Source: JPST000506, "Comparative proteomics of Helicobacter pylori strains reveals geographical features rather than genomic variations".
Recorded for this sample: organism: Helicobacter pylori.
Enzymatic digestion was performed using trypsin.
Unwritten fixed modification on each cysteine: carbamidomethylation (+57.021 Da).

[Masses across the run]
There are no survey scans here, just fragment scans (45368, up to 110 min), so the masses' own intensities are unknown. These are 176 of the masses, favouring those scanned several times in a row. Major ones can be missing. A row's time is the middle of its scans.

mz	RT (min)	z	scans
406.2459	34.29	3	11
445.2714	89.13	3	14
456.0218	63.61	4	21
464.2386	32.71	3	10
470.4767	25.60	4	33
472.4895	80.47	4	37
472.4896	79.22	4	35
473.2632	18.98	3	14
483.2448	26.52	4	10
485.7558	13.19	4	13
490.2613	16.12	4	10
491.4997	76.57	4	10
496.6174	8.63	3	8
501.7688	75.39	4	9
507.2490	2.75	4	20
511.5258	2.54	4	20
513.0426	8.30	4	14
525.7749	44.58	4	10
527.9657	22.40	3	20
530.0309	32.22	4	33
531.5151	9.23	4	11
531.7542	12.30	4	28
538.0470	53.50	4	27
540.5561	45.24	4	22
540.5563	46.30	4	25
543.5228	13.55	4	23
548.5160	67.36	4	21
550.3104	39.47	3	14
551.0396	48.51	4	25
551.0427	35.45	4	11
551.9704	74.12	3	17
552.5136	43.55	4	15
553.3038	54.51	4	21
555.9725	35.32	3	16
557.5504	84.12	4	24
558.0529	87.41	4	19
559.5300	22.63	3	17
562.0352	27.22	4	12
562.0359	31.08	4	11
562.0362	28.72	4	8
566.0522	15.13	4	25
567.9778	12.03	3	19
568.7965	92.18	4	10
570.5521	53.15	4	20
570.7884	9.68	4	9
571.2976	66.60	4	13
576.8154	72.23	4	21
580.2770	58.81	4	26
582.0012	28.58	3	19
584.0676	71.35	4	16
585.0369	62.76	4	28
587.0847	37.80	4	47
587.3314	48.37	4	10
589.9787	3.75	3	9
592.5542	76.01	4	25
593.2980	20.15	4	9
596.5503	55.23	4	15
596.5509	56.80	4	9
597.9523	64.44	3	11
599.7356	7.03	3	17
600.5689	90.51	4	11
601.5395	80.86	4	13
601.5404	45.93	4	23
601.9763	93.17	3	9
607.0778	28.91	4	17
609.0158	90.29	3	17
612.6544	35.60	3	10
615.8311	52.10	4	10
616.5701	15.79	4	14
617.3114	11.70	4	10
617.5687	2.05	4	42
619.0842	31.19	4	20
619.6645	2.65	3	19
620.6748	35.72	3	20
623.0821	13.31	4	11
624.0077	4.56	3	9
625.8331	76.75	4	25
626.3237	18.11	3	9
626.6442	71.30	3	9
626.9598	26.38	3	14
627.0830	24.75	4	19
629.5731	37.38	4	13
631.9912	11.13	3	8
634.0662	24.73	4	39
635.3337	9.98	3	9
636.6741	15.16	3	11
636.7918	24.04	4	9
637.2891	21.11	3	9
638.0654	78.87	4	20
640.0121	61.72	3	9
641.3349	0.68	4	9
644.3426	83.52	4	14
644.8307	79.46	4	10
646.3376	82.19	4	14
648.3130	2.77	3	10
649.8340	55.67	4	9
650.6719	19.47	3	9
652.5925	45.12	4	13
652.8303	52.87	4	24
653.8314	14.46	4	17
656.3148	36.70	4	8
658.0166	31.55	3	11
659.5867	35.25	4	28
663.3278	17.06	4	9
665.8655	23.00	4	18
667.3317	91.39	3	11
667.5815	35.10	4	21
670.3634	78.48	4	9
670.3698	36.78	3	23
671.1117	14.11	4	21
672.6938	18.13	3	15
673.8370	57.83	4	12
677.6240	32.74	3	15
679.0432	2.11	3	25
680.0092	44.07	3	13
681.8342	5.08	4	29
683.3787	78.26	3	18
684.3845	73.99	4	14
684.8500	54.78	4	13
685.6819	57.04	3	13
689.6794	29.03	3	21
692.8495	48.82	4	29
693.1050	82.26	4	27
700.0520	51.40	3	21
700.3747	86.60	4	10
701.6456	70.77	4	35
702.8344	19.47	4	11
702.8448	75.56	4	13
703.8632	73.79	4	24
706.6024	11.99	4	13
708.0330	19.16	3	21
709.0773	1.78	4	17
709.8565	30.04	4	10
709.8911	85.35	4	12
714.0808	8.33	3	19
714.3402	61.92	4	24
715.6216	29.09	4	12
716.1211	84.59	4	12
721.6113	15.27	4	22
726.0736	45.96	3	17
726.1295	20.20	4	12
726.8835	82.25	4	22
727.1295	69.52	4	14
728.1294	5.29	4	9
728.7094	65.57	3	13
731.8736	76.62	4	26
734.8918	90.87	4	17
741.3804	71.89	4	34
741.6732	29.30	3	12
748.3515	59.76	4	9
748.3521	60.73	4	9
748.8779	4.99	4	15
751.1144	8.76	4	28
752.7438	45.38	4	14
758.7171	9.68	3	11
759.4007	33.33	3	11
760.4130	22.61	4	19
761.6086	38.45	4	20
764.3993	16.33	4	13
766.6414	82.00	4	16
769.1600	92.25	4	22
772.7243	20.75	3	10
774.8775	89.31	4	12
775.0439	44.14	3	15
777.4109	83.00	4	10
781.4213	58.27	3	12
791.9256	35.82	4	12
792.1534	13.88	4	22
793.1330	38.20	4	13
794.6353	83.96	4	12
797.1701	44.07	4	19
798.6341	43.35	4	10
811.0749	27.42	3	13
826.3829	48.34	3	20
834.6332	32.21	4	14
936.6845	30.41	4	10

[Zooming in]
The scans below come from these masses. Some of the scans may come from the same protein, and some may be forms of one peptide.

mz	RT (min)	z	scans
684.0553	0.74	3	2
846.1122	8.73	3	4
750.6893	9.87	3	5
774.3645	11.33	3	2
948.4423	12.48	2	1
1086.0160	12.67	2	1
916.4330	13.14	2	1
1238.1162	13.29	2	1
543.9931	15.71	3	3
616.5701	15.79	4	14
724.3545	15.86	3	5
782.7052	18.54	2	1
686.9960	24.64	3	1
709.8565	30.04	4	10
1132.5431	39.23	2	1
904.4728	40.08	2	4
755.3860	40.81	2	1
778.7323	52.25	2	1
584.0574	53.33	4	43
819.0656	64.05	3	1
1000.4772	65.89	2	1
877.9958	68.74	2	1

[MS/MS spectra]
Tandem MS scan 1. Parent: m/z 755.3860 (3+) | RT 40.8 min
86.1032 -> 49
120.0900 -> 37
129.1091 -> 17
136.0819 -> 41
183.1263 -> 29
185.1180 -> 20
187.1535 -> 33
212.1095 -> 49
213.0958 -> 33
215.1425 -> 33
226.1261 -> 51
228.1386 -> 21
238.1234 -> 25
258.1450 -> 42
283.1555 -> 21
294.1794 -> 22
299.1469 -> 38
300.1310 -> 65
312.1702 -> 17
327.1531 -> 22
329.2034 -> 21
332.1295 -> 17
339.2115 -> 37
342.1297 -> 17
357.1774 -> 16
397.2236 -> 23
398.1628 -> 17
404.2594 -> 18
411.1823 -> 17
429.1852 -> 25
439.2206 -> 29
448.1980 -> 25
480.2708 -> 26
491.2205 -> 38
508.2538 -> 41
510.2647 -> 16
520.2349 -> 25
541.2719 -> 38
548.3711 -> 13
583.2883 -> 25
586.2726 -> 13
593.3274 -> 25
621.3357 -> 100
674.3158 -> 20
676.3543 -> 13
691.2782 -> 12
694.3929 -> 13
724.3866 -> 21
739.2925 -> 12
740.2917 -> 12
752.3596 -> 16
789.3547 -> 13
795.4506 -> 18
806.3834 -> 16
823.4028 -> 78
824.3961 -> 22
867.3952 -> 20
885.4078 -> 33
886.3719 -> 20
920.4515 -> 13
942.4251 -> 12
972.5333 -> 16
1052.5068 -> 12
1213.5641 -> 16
Peptide matches:
1. PNAPQIM(ox)AVLNLTPDSFYEK (confidence 65%)
2. LNAPQIMAVLNLTPDSFYEK (confidence 15%)
The evidence is split between these peptides.
Peak annotations under the best match: 439.2206 y(3); 586.2726 y(4); 885.4078 y(7); 1213.5641 y(10); 212.1095 b(2); 508.2538 b(5); 621.3357 b(6); 258.1450 y(2)-H2O; 867.3952 y(7)-H2O; 541.2719 y(9)-H2O²⁺; 491.2205 b(5)-NH3; 920.4515 b(9)-H2O; 739.2925 internal PDSFYE

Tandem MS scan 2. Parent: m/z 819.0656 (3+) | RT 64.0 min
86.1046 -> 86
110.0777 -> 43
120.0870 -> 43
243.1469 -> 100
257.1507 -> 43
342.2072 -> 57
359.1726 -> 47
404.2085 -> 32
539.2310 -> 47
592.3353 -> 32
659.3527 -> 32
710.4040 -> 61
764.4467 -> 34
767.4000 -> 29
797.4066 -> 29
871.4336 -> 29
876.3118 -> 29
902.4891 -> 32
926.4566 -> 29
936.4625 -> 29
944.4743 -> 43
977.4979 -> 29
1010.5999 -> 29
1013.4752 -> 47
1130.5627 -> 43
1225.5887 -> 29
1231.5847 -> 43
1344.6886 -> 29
Peptide matches: unknown

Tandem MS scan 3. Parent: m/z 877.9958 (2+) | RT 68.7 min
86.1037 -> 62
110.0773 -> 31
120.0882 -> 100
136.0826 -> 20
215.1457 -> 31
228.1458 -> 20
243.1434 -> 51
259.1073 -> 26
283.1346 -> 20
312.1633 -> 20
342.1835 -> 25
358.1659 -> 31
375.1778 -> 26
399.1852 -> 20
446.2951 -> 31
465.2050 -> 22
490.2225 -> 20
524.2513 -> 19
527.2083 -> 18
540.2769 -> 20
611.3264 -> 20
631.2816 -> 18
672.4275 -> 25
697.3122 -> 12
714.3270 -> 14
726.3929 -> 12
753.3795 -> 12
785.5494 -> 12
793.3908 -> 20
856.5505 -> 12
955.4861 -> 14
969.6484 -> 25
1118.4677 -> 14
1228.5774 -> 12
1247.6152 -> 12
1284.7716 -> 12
Peptide matches:
1. LEDLSNNIAILIGTLR (confidence 90%)
Peak annotations: 672.4275 y(6); 785.5494 y(7); 856.5505 y(8); 969.6484 y(9); 1284.7716 y(12); 243.1434 b(2); 358.1659 b(3); 540.2769 b(5)-H2O; 215.1457 a(2); 342.1835 internal NNI

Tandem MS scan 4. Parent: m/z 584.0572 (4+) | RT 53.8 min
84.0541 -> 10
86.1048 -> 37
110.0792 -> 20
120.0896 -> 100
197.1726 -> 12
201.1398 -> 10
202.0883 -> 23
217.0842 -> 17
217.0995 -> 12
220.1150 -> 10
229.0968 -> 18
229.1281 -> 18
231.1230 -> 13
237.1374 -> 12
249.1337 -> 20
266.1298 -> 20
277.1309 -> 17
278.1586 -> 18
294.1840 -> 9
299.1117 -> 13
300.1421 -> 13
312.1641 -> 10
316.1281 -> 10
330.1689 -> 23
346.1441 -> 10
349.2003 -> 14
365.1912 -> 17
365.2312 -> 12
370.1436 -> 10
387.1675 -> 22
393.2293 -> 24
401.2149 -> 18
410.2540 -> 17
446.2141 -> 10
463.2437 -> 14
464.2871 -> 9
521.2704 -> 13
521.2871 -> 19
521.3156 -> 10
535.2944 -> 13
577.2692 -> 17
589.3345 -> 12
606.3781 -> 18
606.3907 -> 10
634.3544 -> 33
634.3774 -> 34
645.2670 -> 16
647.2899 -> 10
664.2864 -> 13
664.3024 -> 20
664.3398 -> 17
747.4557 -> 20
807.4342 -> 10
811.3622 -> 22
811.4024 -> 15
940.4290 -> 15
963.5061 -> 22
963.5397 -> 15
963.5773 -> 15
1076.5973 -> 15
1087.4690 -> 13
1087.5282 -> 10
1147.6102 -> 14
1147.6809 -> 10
Peptide matches:
1. GVVHQLITDLAVFEFSNNAMK (confidence 99%)
Peak annotations: 278.1586 y(2); 349.2003 y(3); 463.2437 y(4); 577.2692 y(5); 664.3024 y(6); 811.3622 y(7); 940.4290 y(8); 1087.4690 y(9); 393.2293 b(4); 521.2871 b(5); 634.3774 b(6); 747.4557 b(7); 963.5397 b(9); 1076.5973 b(10); 1147.6809 b(11); 446.2141 y(4)-NH3; 647.2899 y(6)-NH3; 365.2312 b(7)-H2O²⁺; 606.3781 a(6); 312.1641 internal ITD-H2O; 316.1281 internal SNN; 330.1689 internal ITD; 365.1912 internal VHQ; 387.1675 internal SNNA

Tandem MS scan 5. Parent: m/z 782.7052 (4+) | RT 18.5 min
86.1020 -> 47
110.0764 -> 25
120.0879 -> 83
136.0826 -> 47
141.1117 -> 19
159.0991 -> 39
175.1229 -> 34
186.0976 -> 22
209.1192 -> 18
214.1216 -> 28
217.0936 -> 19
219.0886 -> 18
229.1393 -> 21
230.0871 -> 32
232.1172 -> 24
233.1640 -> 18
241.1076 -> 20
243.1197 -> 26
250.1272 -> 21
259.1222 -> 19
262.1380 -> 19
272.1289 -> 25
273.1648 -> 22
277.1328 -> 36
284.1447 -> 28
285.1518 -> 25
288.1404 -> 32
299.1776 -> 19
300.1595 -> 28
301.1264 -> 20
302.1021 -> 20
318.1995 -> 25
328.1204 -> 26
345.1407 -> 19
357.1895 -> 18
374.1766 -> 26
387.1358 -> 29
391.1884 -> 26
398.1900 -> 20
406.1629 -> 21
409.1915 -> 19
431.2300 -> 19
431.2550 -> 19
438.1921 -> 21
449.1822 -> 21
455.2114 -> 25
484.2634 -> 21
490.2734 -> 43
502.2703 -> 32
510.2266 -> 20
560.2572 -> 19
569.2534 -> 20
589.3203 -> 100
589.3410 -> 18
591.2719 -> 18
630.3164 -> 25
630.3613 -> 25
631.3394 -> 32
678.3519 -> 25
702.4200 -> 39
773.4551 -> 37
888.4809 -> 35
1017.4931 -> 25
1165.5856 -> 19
Peptide matches: unassigned

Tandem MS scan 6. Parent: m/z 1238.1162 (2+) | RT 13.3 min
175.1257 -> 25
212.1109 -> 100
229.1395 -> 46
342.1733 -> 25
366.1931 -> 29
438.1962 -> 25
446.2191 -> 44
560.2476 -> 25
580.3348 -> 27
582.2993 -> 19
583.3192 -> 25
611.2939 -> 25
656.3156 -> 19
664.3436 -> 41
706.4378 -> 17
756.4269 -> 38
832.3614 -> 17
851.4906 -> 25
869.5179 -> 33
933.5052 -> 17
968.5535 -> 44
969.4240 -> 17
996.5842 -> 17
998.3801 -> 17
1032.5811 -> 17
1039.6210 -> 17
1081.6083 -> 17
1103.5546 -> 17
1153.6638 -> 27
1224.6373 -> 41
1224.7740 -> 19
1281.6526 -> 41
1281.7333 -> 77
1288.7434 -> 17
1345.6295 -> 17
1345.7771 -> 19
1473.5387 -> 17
Peptide matches:
1. ALDGTPNYANLGANAVLGVSM(ox)ALAR (confidence 90%)
Peak annotations: 175.1257 y(1); 664.3436 y(6); 933.5052 y(9); 1032.5811 y(10); 1288.7434 y(13); 1345.7771 y(14); 832.3614 b(8); 756.4269 y(8)-CH4SO; 869.5179 y(9)-CH4SO; 1039.6210 y(11)-CH4SO; 1153.6638 y(12)-CH4SO; 1281.7333 y(14)-CH4SO

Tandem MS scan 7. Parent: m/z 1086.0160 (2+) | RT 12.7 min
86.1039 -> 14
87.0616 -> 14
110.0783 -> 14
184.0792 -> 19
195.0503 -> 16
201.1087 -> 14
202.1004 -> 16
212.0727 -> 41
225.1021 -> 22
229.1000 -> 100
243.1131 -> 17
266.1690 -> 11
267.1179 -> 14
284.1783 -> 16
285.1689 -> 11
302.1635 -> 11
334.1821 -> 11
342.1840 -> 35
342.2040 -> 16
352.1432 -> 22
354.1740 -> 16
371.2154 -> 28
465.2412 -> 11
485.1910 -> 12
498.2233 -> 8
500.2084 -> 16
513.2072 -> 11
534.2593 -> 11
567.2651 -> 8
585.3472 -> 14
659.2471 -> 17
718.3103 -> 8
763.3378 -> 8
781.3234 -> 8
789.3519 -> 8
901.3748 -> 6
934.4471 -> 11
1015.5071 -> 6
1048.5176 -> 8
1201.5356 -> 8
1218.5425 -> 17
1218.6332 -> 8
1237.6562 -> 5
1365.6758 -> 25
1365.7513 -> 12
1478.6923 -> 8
Peptide matches:
1. NNLYGMIFGLNSFDITSHK (confidence 99%)
Peak annotations: 284.1783 y(2); 371.2154 y(3); 585.3472 y(5); 934.4471 y(8); 1048.5176 y(9); 1218.6332 y(11); 1365.6758 y(12); 229.1000 b(2); 342.1840 b(3); 1237.6562 b(11); 266.1690 y(2)-H2O; 354.1740 y(3)-NH3; 212.0727 b(2)-NH3; 789.3519 b(7)-NH3; 201.1087 a(2); 225.1021 internal SH; 302.1635 internal GMI; 334.1821 internal LYG; 352.1432 internal YGM

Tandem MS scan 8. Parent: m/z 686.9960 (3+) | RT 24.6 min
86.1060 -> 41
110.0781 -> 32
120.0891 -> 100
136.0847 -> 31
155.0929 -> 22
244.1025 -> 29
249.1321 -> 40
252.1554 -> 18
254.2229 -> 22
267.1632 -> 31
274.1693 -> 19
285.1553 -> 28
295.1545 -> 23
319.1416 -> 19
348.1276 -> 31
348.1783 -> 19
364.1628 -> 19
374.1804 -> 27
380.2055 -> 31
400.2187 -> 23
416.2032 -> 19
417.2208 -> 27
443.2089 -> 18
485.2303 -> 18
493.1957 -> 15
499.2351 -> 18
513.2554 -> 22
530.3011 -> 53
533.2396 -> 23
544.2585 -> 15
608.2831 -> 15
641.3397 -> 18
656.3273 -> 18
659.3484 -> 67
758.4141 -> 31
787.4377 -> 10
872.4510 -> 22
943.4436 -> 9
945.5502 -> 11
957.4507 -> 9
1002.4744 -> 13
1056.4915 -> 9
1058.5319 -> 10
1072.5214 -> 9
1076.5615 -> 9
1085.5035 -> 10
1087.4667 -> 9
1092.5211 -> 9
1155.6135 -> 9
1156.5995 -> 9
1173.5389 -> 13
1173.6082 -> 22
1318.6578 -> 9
Peptide matches:
1. FFSMELMPGFNVELGNAR (confidence 90%)
Peak annotations: 417.2208 y(4); 530.3011 y(5); 659.3484 y(6); 758.4141 y(7); 872.4510 y(8); 1076.5615 y(10); 1173.6082 y(11); 295.1545 b(2); 641.3397 y(6)-H2O; 1002.4744 y(9)-NH3; 1058.5319 y(10)-H2O; 1155.6135 y(11)-H2O; 1156.5995 y(11)-NH3; 364.1628 b(3)-H2O; 285.1553 internal LGN; 319.1416 internal GFN; 348.1276 internal SME; 374.1804 internal MEL

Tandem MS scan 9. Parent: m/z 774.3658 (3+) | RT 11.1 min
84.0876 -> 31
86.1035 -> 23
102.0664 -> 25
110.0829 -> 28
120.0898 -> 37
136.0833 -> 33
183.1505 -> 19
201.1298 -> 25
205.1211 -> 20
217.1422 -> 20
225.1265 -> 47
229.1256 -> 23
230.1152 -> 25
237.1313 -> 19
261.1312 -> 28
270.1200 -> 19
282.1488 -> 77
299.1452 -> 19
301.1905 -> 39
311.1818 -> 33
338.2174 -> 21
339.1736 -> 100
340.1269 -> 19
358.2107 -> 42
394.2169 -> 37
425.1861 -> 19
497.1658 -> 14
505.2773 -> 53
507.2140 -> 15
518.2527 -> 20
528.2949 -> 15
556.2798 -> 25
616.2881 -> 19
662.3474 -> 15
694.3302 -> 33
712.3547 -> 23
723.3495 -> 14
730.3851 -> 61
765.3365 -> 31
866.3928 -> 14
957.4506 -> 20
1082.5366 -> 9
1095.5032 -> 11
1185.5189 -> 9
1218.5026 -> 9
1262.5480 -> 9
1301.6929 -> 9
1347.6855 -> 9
Peptide matches:
1. (pyro)-QLGGMLNNYDEPYLPQFGPGK (confidence 90%)
Peak annotations: 301.1905 y(3); 358.2107 y(4); 505.2773 y(5); 730.3851 y(7); 1347.6855 y(12); 225.1265 b(2); 282.1488 b(3); 339.1736 b(4); 1218.5026 b(11); 616.2881 y(6)-NH3; 957.4506 b(9)-NH3

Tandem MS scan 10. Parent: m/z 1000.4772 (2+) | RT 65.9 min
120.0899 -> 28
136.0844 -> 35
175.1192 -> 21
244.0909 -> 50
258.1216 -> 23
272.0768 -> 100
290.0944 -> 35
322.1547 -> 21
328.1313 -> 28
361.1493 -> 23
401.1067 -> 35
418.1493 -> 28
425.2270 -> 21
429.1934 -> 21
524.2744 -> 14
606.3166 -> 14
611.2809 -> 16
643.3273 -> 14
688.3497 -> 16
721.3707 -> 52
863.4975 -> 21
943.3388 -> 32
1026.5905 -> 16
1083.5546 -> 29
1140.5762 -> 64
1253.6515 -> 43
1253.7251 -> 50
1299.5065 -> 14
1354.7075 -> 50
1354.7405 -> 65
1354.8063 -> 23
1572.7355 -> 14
Peptide matches:
1. ECEQVTLGGYVFSLLER (confidence 90%)
Peak annotations: 175.1192 y(1); 863.4975 y(7); 1026.5905 y(8); 1083.5546 y(9); 1140.5762 y(10); 1253.7251 y(11); 1354.7405 y(12); 272.0768 b(2)-H2O; 401.1067 b(3)-H2O

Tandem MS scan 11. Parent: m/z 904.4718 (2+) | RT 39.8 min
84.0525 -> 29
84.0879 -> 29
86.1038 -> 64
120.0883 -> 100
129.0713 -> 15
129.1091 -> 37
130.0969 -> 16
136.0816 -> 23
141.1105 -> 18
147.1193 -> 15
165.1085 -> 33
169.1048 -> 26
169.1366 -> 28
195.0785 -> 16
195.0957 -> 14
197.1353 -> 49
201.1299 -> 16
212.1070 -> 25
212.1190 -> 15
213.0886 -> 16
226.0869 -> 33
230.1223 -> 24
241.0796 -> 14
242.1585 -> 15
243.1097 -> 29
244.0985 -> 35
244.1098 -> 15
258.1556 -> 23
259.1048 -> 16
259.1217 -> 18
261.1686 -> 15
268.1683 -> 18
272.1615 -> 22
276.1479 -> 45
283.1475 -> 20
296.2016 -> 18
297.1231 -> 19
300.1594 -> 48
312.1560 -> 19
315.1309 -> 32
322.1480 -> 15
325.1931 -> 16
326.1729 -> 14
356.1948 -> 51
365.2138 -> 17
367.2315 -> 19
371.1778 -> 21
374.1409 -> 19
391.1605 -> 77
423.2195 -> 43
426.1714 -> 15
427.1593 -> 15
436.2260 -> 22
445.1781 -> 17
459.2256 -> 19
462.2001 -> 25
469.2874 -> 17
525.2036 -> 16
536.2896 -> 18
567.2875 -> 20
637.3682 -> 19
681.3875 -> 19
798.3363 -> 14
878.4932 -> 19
Peptide matches:
1. FQDALINQIQTIFEK (confidence 99%)
Peak annotations: 276.1479 y(2); 423.2195 y(3); 536.2896 y(4); 637.3682 y(5); 878.4932 y(7); 391.1605 b(3); 462.2001 b(4); 259.1217 y(2)-NH3; 259.1048 b(2)-NH3; 374.1409 b(3)-NH3; 445.1781 b(4)-NH3

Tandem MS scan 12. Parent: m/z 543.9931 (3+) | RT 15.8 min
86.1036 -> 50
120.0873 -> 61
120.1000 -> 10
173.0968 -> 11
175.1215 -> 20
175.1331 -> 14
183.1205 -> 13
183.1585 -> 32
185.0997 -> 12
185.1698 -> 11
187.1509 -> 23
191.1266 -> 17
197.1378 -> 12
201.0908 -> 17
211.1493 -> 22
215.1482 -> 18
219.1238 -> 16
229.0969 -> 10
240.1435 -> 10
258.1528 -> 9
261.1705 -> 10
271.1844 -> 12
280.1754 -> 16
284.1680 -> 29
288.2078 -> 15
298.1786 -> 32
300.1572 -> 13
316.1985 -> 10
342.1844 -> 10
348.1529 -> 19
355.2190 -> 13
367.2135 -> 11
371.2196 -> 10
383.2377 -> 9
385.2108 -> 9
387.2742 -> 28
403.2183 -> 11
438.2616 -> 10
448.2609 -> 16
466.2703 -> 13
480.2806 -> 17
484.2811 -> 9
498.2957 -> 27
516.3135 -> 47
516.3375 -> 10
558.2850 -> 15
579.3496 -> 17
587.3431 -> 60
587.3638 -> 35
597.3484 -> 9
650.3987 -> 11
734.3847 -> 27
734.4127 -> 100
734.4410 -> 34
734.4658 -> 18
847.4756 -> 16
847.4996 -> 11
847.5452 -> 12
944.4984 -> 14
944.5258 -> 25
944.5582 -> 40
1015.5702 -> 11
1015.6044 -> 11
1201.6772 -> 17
Peptide matches:
1. ITTLSVAPLFAEVIR (confidence 99%)
Peak annotations: 175.1215 y(1); 288.2078 y(2); 387.2742 y(3); 587.3431 y(5); 734.4127 y(6); 847.4996 y(7); 944.5582 y(8); 1015.6044 y(9); 1201.6772 y(11); 215.1482 b(2); 316.1985 b(3); 516.3135 b(5); 271.1844 y(2)-NH3; 298.1786 b(3)-H2O; 498.2957 b(5)-H2O; 597.3484 b(6)-H2O; 187.1509 a(2); 300.1572 internal AEV; 348.1529 internal FAE; 403.2183 internal TTLS

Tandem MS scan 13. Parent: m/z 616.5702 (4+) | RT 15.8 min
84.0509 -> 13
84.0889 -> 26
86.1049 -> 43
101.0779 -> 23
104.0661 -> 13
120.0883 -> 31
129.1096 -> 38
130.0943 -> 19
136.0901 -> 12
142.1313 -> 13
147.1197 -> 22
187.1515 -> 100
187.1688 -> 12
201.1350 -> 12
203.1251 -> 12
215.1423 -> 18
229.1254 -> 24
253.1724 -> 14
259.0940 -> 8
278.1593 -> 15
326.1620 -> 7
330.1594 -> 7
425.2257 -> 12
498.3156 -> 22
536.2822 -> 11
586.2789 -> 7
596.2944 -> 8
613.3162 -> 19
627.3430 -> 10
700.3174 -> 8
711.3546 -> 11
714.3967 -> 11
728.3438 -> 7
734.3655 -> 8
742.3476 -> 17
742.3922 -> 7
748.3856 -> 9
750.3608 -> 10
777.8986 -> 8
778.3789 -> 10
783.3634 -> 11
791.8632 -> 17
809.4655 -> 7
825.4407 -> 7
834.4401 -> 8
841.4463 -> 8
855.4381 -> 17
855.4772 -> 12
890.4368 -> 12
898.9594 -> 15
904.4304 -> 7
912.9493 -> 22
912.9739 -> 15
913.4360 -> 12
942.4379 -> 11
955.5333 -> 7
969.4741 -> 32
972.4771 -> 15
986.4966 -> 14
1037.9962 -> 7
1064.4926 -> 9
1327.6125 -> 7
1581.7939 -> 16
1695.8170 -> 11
Peptide matches:
1. TIDLLRDELNQAREEIEFMK (confidence 65%)
2. TIDILRDELNQAREEIEFMK (confidence 25%)
Mass alone cannot separate the I and L versions.
Peak annotations under the best match: 278.1593 y(2); 425.2257 y(3); 750.3608 y(18)³⁺; 215.1423 b(2); 330.1594 b(3); 834.4401 b(14)²⁺; 898.9594 b(15)²⁺; 955.5333 b(16)²⁺; 778.3789 y(6)-H2O; 1064.4926 y(8)-NH3; 809.4655 b(7)-H2O; 825.4407 b(14)-H2O²⁺; 890.4368 b(15)-NH3²⁺; 187.1515 a(2)

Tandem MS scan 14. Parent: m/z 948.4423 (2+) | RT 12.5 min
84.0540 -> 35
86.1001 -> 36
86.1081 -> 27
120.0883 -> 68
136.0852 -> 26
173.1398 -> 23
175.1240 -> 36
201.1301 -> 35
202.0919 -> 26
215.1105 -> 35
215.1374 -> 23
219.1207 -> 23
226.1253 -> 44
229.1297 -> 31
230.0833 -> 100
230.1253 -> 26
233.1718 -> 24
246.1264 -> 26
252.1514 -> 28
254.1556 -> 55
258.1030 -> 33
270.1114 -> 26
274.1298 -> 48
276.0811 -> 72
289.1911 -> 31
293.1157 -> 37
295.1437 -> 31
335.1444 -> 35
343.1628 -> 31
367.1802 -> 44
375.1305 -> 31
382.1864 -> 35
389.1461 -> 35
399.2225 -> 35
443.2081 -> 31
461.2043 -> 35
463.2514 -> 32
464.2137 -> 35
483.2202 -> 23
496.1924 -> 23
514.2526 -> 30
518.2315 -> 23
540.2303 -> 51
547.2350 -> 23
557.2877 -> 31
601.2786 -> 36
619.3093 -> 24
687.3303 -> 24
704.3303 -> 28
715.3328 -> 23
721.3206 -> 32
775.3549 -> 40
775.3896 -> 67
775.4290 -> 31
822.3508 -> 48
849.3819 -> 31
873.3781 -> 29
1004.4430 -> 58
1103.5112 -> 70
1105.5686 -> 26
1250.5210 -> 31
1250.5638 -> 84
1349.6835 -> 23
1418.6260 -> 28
Peptide matches:
1. ASLCDVFVNDAFGTSHR (confidence 99%)
Peak annotations: 175.1240 y(1); 399.2225 y(3); 557.2877 y(5); 704.3303 y(6); 775.3896 y(7); 1004.4430 y(9); 1103.5112 y(10); 1250.5638 y(11); 1349.6835 y(12); 547.2350 b(5); 295.1437 y(2)-NH3; 382.1864 y(3)-NH3; 483.2202 y(4)-NH3; 687.3303 y(6)-NH3; 873.3781 y(8)-NH3; 254.1556 b(3)-H2O; 775.3549 b(7)-H2O; 86.1001 immonium L/I

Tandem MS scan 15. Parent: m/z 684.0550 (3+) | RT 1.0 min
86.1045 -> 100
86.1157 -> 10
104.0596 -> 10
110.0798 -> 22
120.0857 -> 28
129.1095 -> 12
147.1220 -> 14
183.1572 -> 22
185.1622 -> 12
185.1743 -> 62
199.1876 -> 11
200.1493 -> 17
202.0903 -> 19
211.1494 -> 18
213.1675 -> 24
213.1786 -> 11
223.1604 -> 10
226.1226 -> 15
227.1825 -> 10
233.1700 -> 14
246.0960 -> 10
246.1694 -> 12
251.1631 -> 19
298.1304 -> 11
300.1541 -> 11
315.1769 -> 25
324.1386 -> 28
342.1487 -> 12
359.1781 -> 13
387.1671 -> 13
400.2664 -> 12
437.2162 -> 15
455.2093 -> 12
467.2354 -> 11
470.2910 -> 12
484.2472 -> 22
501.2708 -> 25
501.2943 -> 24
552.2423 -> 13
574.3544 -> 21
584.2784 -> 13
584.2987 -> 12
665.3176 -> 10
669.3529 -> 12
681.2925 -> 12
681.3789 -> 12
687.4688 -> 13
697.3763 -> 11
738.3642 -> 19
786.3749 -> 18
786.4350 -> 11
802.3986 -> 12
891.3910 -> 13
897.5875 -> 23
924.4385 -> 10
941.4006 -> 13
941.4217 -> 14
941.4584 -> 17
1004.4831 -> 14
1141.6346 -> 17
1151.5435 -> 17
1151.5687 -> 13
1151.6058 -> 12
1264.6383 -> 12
Peptide matches:
1. IVFLGEHLDEPIISNLIK (confidence 60%)
Peak annotations: 574.3544 y(5); 897.5875 y(8); 1141.6346 y(10); 213.1675 b(2); 470.2910 y(4)-NH3; 185.1622 a(2)

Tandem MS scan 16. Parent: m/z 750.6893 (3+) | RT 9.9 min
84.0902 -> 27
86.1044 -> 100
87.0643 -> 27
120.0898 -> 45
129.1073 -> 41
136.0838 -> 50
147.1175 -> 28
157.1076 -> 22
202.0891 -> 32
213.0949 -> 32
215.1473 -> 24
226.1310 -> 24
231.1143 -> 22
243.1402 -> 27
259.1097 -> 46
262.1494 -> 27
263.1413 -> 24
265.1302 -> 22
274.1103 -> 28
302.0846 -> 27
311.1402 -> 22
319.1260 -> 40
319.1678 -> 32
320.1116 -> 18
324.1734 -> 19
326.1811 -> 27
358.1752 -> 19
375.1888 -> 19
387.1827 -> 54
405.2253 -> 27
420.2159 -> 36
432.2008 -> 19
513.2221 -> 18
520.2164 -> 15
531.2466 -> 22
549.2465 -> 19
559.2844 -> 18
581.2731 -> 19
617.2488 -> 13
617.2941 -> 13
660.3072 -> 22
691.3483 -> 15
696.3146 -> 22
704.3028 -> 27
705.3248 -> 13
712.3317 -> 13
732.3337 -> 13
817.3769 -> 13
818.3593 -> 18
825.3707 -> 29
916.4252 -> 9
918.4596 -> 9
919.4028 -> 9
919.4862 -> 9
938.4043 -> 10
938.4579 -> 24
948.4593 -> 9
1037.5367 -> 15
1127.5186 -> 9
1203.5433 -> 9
Peptide matches:
1. VYGLNGVMSYEVLEFETGDK (confidence 99%)
Peak annotations: 147.1175 y(1); 262.1494 y(2); 319.1678 y(3); 420.2159 y(4); 549.2465 y(5); 696.3146 y(6); 825.3707 y(7); 938.4579 y(8); 1037.5367 y(9); 263.1413 b(2); 129.1073 y(1)-H2O; 202.0891 y(4)-NH3²⁺; 531.2466 y(5)-H2O; 817.3769 b(8)-NH3; 274.1103 internal TGD

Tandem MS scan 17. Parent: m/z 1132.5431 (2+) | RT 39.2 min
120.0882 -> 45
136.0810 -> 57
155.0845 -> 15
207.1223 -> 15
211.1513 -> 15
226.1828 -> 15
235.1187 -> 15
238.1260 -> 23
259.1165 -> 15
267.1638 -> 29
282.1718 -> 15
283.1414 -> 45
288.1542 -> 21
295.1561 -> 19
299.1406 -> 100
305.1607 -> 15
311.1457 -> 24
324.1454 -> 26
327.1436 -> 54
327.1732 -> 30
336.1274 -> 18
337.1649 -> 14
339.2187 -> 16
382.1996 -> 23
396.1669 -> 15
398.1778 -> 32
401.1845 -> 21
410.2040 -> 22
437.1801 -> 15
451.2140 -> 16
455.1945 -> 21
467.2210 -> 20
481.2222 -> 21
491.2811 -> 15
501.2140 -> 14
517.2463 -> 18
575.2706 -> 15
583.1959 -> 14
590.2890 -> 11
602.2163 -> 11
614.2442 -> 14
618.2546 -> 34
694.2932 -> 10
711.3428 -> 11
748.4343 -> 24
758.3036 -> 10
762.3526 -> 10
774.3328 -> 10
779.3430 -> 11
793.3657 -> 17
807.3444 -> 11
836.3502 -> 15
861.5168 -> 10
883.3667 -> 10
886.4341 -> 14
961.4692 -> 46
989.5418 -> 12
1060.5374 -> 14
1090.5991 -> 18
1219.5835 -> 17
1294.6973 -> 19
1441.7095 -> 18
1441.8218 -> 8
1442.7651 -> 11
Peptide matches:
1. YYAFFDYGFTQLGSLSSAVK (confidence 90%)
Peak annotations: 491.2811 y(5); 748.4343 y(8); 861.5168 y(9); 989.5418 y(10); 1090.5991 y(11); 1294.6973 y(13); 327.1436 b(2); 398.1778 b(3); 807.3444 b(6); 136.0810 a(1); 299.1406 a(2); 779.3430 a(6); 288.1542 internal SLS; 336.1274 internal DYG

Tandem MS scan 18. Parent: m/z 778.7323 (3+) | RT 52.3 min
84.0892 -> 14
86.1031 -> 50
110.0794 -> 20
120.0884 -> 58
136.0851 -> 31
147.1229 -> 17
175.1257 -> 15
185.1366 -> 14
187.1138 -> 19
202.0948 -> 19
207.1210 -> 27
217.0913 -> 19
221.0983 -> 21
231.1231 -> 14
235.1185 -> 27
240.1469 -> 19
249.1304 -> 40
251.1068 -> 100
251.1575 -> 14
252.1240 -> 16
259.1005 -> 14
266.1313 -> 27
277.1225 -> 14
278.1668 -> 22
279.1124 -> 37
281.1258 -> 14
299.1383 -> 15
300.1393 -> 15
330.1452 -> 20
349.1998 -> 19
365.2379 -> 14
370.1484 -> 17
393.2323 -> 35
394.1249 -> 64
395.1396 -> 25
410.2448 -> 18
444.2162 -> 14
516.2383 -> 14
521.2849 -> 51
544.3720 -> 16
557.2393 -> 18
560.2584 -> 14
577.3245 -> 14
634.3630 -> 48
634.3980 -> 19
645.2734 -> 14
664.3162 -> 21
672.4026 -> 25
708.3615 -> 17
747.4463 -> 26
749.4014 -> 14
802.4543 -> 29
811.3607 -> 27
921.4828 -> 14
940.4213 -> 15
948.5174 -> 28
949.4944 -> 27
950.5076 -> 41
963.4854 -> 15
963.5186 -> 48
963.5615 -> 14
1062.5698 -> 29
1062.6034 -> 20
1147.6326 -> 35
Peptide matches:
1. GVVHQLITDLAVFEFSNNAMK at M+1 (confidence 90%)
Peak annotations: 349.1998 y(3); 664.3162 y(6); 811.3607 y(7); 940.4213 y(8); 393.2323 b(4); 521.2849 b(5); 634.3630 b(6); 747.4463 b(7); 963.5186 b(9); 1147.6326 b(11); 560.2584 y(5)-NH3; 365.2379 b(7)-H2O²⁺

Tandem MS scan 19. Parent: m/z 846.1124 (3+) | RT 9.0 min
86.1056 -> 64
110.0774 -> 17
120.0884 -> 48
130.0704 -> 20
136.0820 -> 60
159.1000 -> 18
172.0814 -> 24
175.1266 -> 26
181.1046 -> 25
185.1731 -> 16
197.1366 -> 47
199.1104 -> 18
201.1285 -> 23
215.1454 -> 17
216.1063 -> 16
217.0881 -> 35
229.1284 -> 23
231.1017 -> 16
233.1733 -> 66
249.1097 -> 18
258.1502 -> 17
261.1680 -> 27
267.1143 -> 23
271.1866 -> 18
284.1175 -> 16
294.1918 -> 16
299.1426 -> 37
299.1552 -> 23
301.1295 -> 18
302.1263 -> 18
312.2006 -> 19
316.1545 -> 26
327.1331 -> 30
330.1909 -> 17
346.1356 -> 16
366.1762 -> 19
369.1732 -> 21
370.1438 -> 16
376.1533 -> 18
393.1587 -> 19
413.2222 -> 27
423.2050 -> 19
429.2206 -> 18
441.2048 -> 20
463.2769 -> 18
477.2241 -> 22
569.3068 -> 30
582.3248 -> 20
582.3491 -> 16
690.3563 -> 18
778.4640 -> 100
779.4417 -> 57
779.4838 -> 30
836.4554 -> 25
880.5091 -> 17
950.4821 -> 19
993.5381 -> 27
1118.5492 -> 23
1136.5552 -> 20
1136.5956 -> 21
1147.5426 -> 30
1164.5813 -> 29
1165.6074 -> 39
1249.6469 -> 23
Peptide matches:
1. LFSEVIESAPTILWNGPLGVHEK (confidence 45%)
2. LFSEVIESAPTIIWNGPLGVHEK (confidence 45%)
Mass alone cannot separate the I and L versions.
Peak annotations under the best match: 413.2222 y(3); 569.3068 y(5); 779.4417 y(7); 836.4554 y(8); 950.4821 y(9); 1136.5956 y(10); 1249.6469 y(11); 261.1680 b(2); 477.2241 b(4); 258.1502 y(2)-H2O; 130.0704 y(2)-NH3²⁺; 1118.5492 y(10)-H2O; 330.1909 b(3)-H2O; 233.1733 a(2); 316.1545 internal SEV; 366.1762 internal VHE; 423.2050 internal GVHE

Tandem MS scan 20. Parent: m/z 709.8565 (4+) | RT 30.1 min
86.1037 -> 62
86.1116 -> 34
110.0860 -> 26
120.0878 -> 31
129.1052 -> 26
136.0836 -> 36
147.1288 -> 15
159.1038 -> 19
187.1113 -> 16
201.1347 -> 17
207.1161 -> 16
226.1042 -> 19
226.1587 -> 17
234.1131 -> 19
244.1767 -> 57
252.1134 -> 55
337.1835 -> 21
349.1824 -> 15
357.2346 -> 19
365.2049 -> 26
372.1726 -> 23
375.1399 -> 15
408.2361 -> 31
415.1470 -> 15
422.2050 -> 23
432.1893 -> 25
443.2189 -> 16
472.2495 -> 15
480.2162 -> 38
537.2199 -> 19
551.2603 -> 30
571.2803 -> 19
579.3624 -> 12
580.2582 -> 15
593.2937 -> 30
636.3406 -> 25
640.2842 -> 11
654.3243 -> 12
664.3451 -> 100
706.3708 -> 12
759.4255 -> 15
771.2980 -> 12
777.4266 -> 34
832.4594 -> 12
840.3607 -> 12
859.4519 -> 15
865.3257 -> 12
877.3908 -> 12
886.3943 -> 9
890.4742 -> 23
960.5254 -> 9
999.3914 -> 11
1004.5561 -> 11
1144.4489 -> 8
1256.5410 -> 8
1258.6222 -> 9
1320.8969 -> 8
Peptide matches:
1. GGHIDLAILGGMEVSQNGDLANWMIPK (confidence 90%)
Peak annotations: 859.4519 y(7); 1258.6222 y(11); 252.1134 b(3); 365.2049 b(4); 480.2162 b(5); 593.2937 b(6); 664.3451 b(7); 777.4266 b(8); 890.4742 b(9); 1004.5561 b(11); 129.1052 y(1)-H2O; 226.1587 y(2)-H2O; 759.4255 b(8)-H2O; 636.3406 a(7); 372.1726 internal ANW; 375.1399 internal GGME

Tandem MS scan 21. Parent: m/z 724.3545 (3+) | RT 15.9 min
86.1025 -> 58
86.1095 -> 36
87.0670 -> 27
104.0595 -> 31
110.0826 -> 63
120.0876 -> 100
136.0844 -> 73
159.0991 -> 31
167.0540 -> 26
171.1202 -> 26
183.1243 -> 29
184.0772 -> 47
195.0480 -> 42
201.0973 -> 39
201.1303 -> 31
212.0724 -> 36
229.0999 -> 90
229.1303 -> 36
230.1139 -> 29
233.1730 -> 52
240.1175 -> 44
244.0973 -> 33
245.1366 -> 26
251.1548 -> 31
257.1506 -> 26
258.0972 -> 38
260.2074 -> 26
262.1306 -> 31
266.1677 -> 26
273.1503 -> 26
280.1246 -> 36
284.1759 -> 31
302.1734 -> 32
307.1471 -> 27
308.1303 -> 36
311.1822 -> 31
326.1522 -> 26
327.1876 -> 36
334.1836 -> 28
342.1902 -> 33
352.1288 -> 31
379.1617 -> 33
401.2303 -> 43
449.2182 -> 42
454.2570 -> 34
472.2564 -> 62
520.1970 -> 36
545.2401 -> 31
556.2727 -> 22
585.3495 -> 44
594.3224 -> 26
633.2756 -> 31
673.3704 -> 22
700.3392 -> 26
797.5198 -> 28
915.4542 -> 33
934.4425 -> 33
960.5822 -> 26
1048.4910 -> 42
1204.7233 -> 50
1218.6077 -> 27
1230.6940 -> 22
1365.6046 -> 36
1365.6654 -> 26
Same neutral mass as scan 7, in a different charge state, but 3 min later. Recurring here: that scan's b(2), b(3), y(2), y(5), y(8), y(11) and y(12).
Peptide matches:
1. NNLYGMIFGLNSFDITSHK (confidence 99%)
Peak annotations: 284.1759 y(2); 472.2564 y(4); 585.3495 y(5); 700.3392 y(6); 934.4425 y(8); 1048.4910 y(9); 1218.6077 y(11); 1365.6654 y(12); 915.4542 y(16)²⁺; 229.0999 b(2); 342.1902 b(3); 266.1677 y(2)-H2O; 454.2570 y(4)-H2O; 212.0724 b(2)-NH3; 545.2401 b(5)-NH3; 201.0973 a(2); 302.1734 internal ITS; 326.1522 internal TSH; 334.1836 internal LYG; 352.1288 internal YGM; 449.2182 internal GMIF

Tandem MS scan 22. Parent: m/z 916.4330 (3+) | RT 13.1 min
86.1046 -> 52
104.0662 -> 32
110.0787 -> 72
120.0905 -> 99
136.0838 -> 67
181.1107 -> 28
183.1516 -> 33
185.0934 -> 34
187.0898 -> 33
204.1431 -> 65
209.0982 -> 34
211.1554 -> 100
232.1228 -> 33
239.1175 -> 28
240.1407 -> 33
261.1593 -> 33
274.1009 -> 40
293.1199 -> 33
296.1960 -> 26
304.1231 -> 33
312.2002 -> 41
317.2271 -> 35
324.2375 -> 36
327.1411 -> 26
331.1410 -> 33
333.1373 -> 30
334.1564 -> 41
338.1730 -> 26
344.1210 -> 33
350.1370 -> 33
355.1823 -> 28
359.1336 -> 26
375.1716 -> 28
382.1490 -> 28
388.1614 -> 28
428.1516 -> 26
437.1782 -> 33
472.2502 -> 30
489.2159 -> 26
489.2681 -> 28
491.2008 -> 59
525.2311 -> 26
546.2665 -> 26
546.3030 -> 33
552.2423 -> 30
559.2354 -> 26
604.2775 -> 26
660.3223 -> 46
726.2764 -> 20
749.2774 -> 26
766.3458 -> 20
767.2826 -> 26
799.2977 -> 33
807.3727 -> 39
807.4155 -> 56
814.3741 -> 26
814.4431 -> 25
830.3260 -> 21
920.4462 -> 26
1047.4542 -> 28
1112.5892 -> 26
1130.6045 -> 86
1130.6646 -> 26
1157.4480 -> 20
Peptide matches:
1. ASGEYCVSTDSFVITPLIFNGGDIGK (confidence 90%)
Peak annotations: 317.2271 y(3); 489.2681 y(5); 546.3030 y(6); 660.3223 y(7); 807.4155 y(8); 1130.6045 y(11); 767.2826 b(7); 1157.4480 b(11); 472.2502 y(5)-NH3; 1112.5892 y(11)-H2O; 327.1411 b(4)-H2O; 749.2774 b(7)-H2O

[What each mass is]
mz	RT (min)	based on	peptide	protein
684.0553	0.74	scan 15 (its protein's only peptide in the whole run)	IVFLGEHLDEPIISNLIK (uncertain)	metN, if the peptide is right (rests on one peptide)
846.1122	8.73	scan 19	LFSEVIESAPTILWNGPLGVHEK (I or L uncertain)	pgk
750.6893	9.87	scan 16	VYGLNGVMSYEVLEFETGDK	atpA
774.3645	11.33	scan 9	(pyro)-QLGGMLNNYDEPYLPQFGPGK	hopG
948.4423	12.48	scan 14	ASLCDVFVNDAFGTSHR	pgk
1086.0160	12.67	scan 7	NNLYGMIFGLNSFDITSHK	Hemolysin (A0A1Q2RUL0)
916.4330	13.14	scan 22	ASGEYCVSTDSFVITPLIFNGGDIGK	Hydrogenase assembly protein HupF (A0A1A9H6L5)
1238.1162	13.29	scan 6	ALDGTPNYANLGANAVLGVSM(ox)ALAR	eno
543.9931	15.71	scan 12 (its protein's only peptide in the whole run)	ITTLSVAPLFAEVIR	prs (rests on one peptide)
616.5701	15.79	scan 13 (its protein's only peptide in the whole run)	TIDLLRDELNQAREEIEFMK (I or L uncertain)	DUF3972 domain-containing protein (A0AB74KKQ4) (rests on one peptide)
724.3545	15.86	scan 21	NNLYGMIFGLNSFDITSHK	Hemolysin (A0A1Q2RUL0)
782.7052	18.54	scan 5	no label	-
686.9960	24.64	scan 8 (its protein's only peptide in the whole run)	FFSMELMPGFNVELGNAR	Lipid A deacylase LpxR family protein (A0AB37V1S1) (rests on one peptide)
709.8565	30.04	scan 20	GGHIDLAILGGMEVSQNGDLANWMIPK	scoB
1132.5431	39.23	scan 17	YYAFFDYGFTQLGSLSSAVK	hopG
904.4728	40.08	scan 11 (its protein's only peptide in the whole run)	FQDALINQIQTIFEK	Neuraminyllactose-binding hemagglutinin (A0AB36S200) (rests on one peptide)
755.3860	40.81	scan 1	PNAPQIM(ox)AVLNLTPDSFYEK (uncertain)	folP, if the peptide is right
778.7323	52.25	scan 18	GVVHQLITDLAVFEFSNNAMK at M+1	scoB
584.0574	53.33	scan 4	GVVHQLITDLAVFEFSNNAMK	scoB
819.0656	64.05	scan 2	no label	-
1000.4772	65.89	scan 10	ECEQVTLGGYVFSLLER	HlyC/CorC family transporter (A0A7K1P066)
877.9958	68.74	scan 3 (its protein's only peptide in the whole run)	LEDLSNNIAILIGTLR	Apolipoprotein N-acyltransferase (A0A7K1NY39) (rests on one peptide)

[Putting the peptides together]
- Scans 4, 18 and 20: 2 peptides of Succinyl-CoA:3-ketoacid coenzyme A transferase subunit B (scoB, P56007). These scans cover residues 90-116 and 162-182 of its 207 residues.
- Scans 9 and 17: 2 peptides of Hop family outer membrane protein HopG (hopG, A0AAE7AN09). These scans cover residues 273-293 and 323-342 of its 472 residues.
- Scans 14 and 19: 2 peptides of Phosphoglycerate kinase (pgk, P56154). These scans cover residues 142-158 and 310-332 of its 402 residues.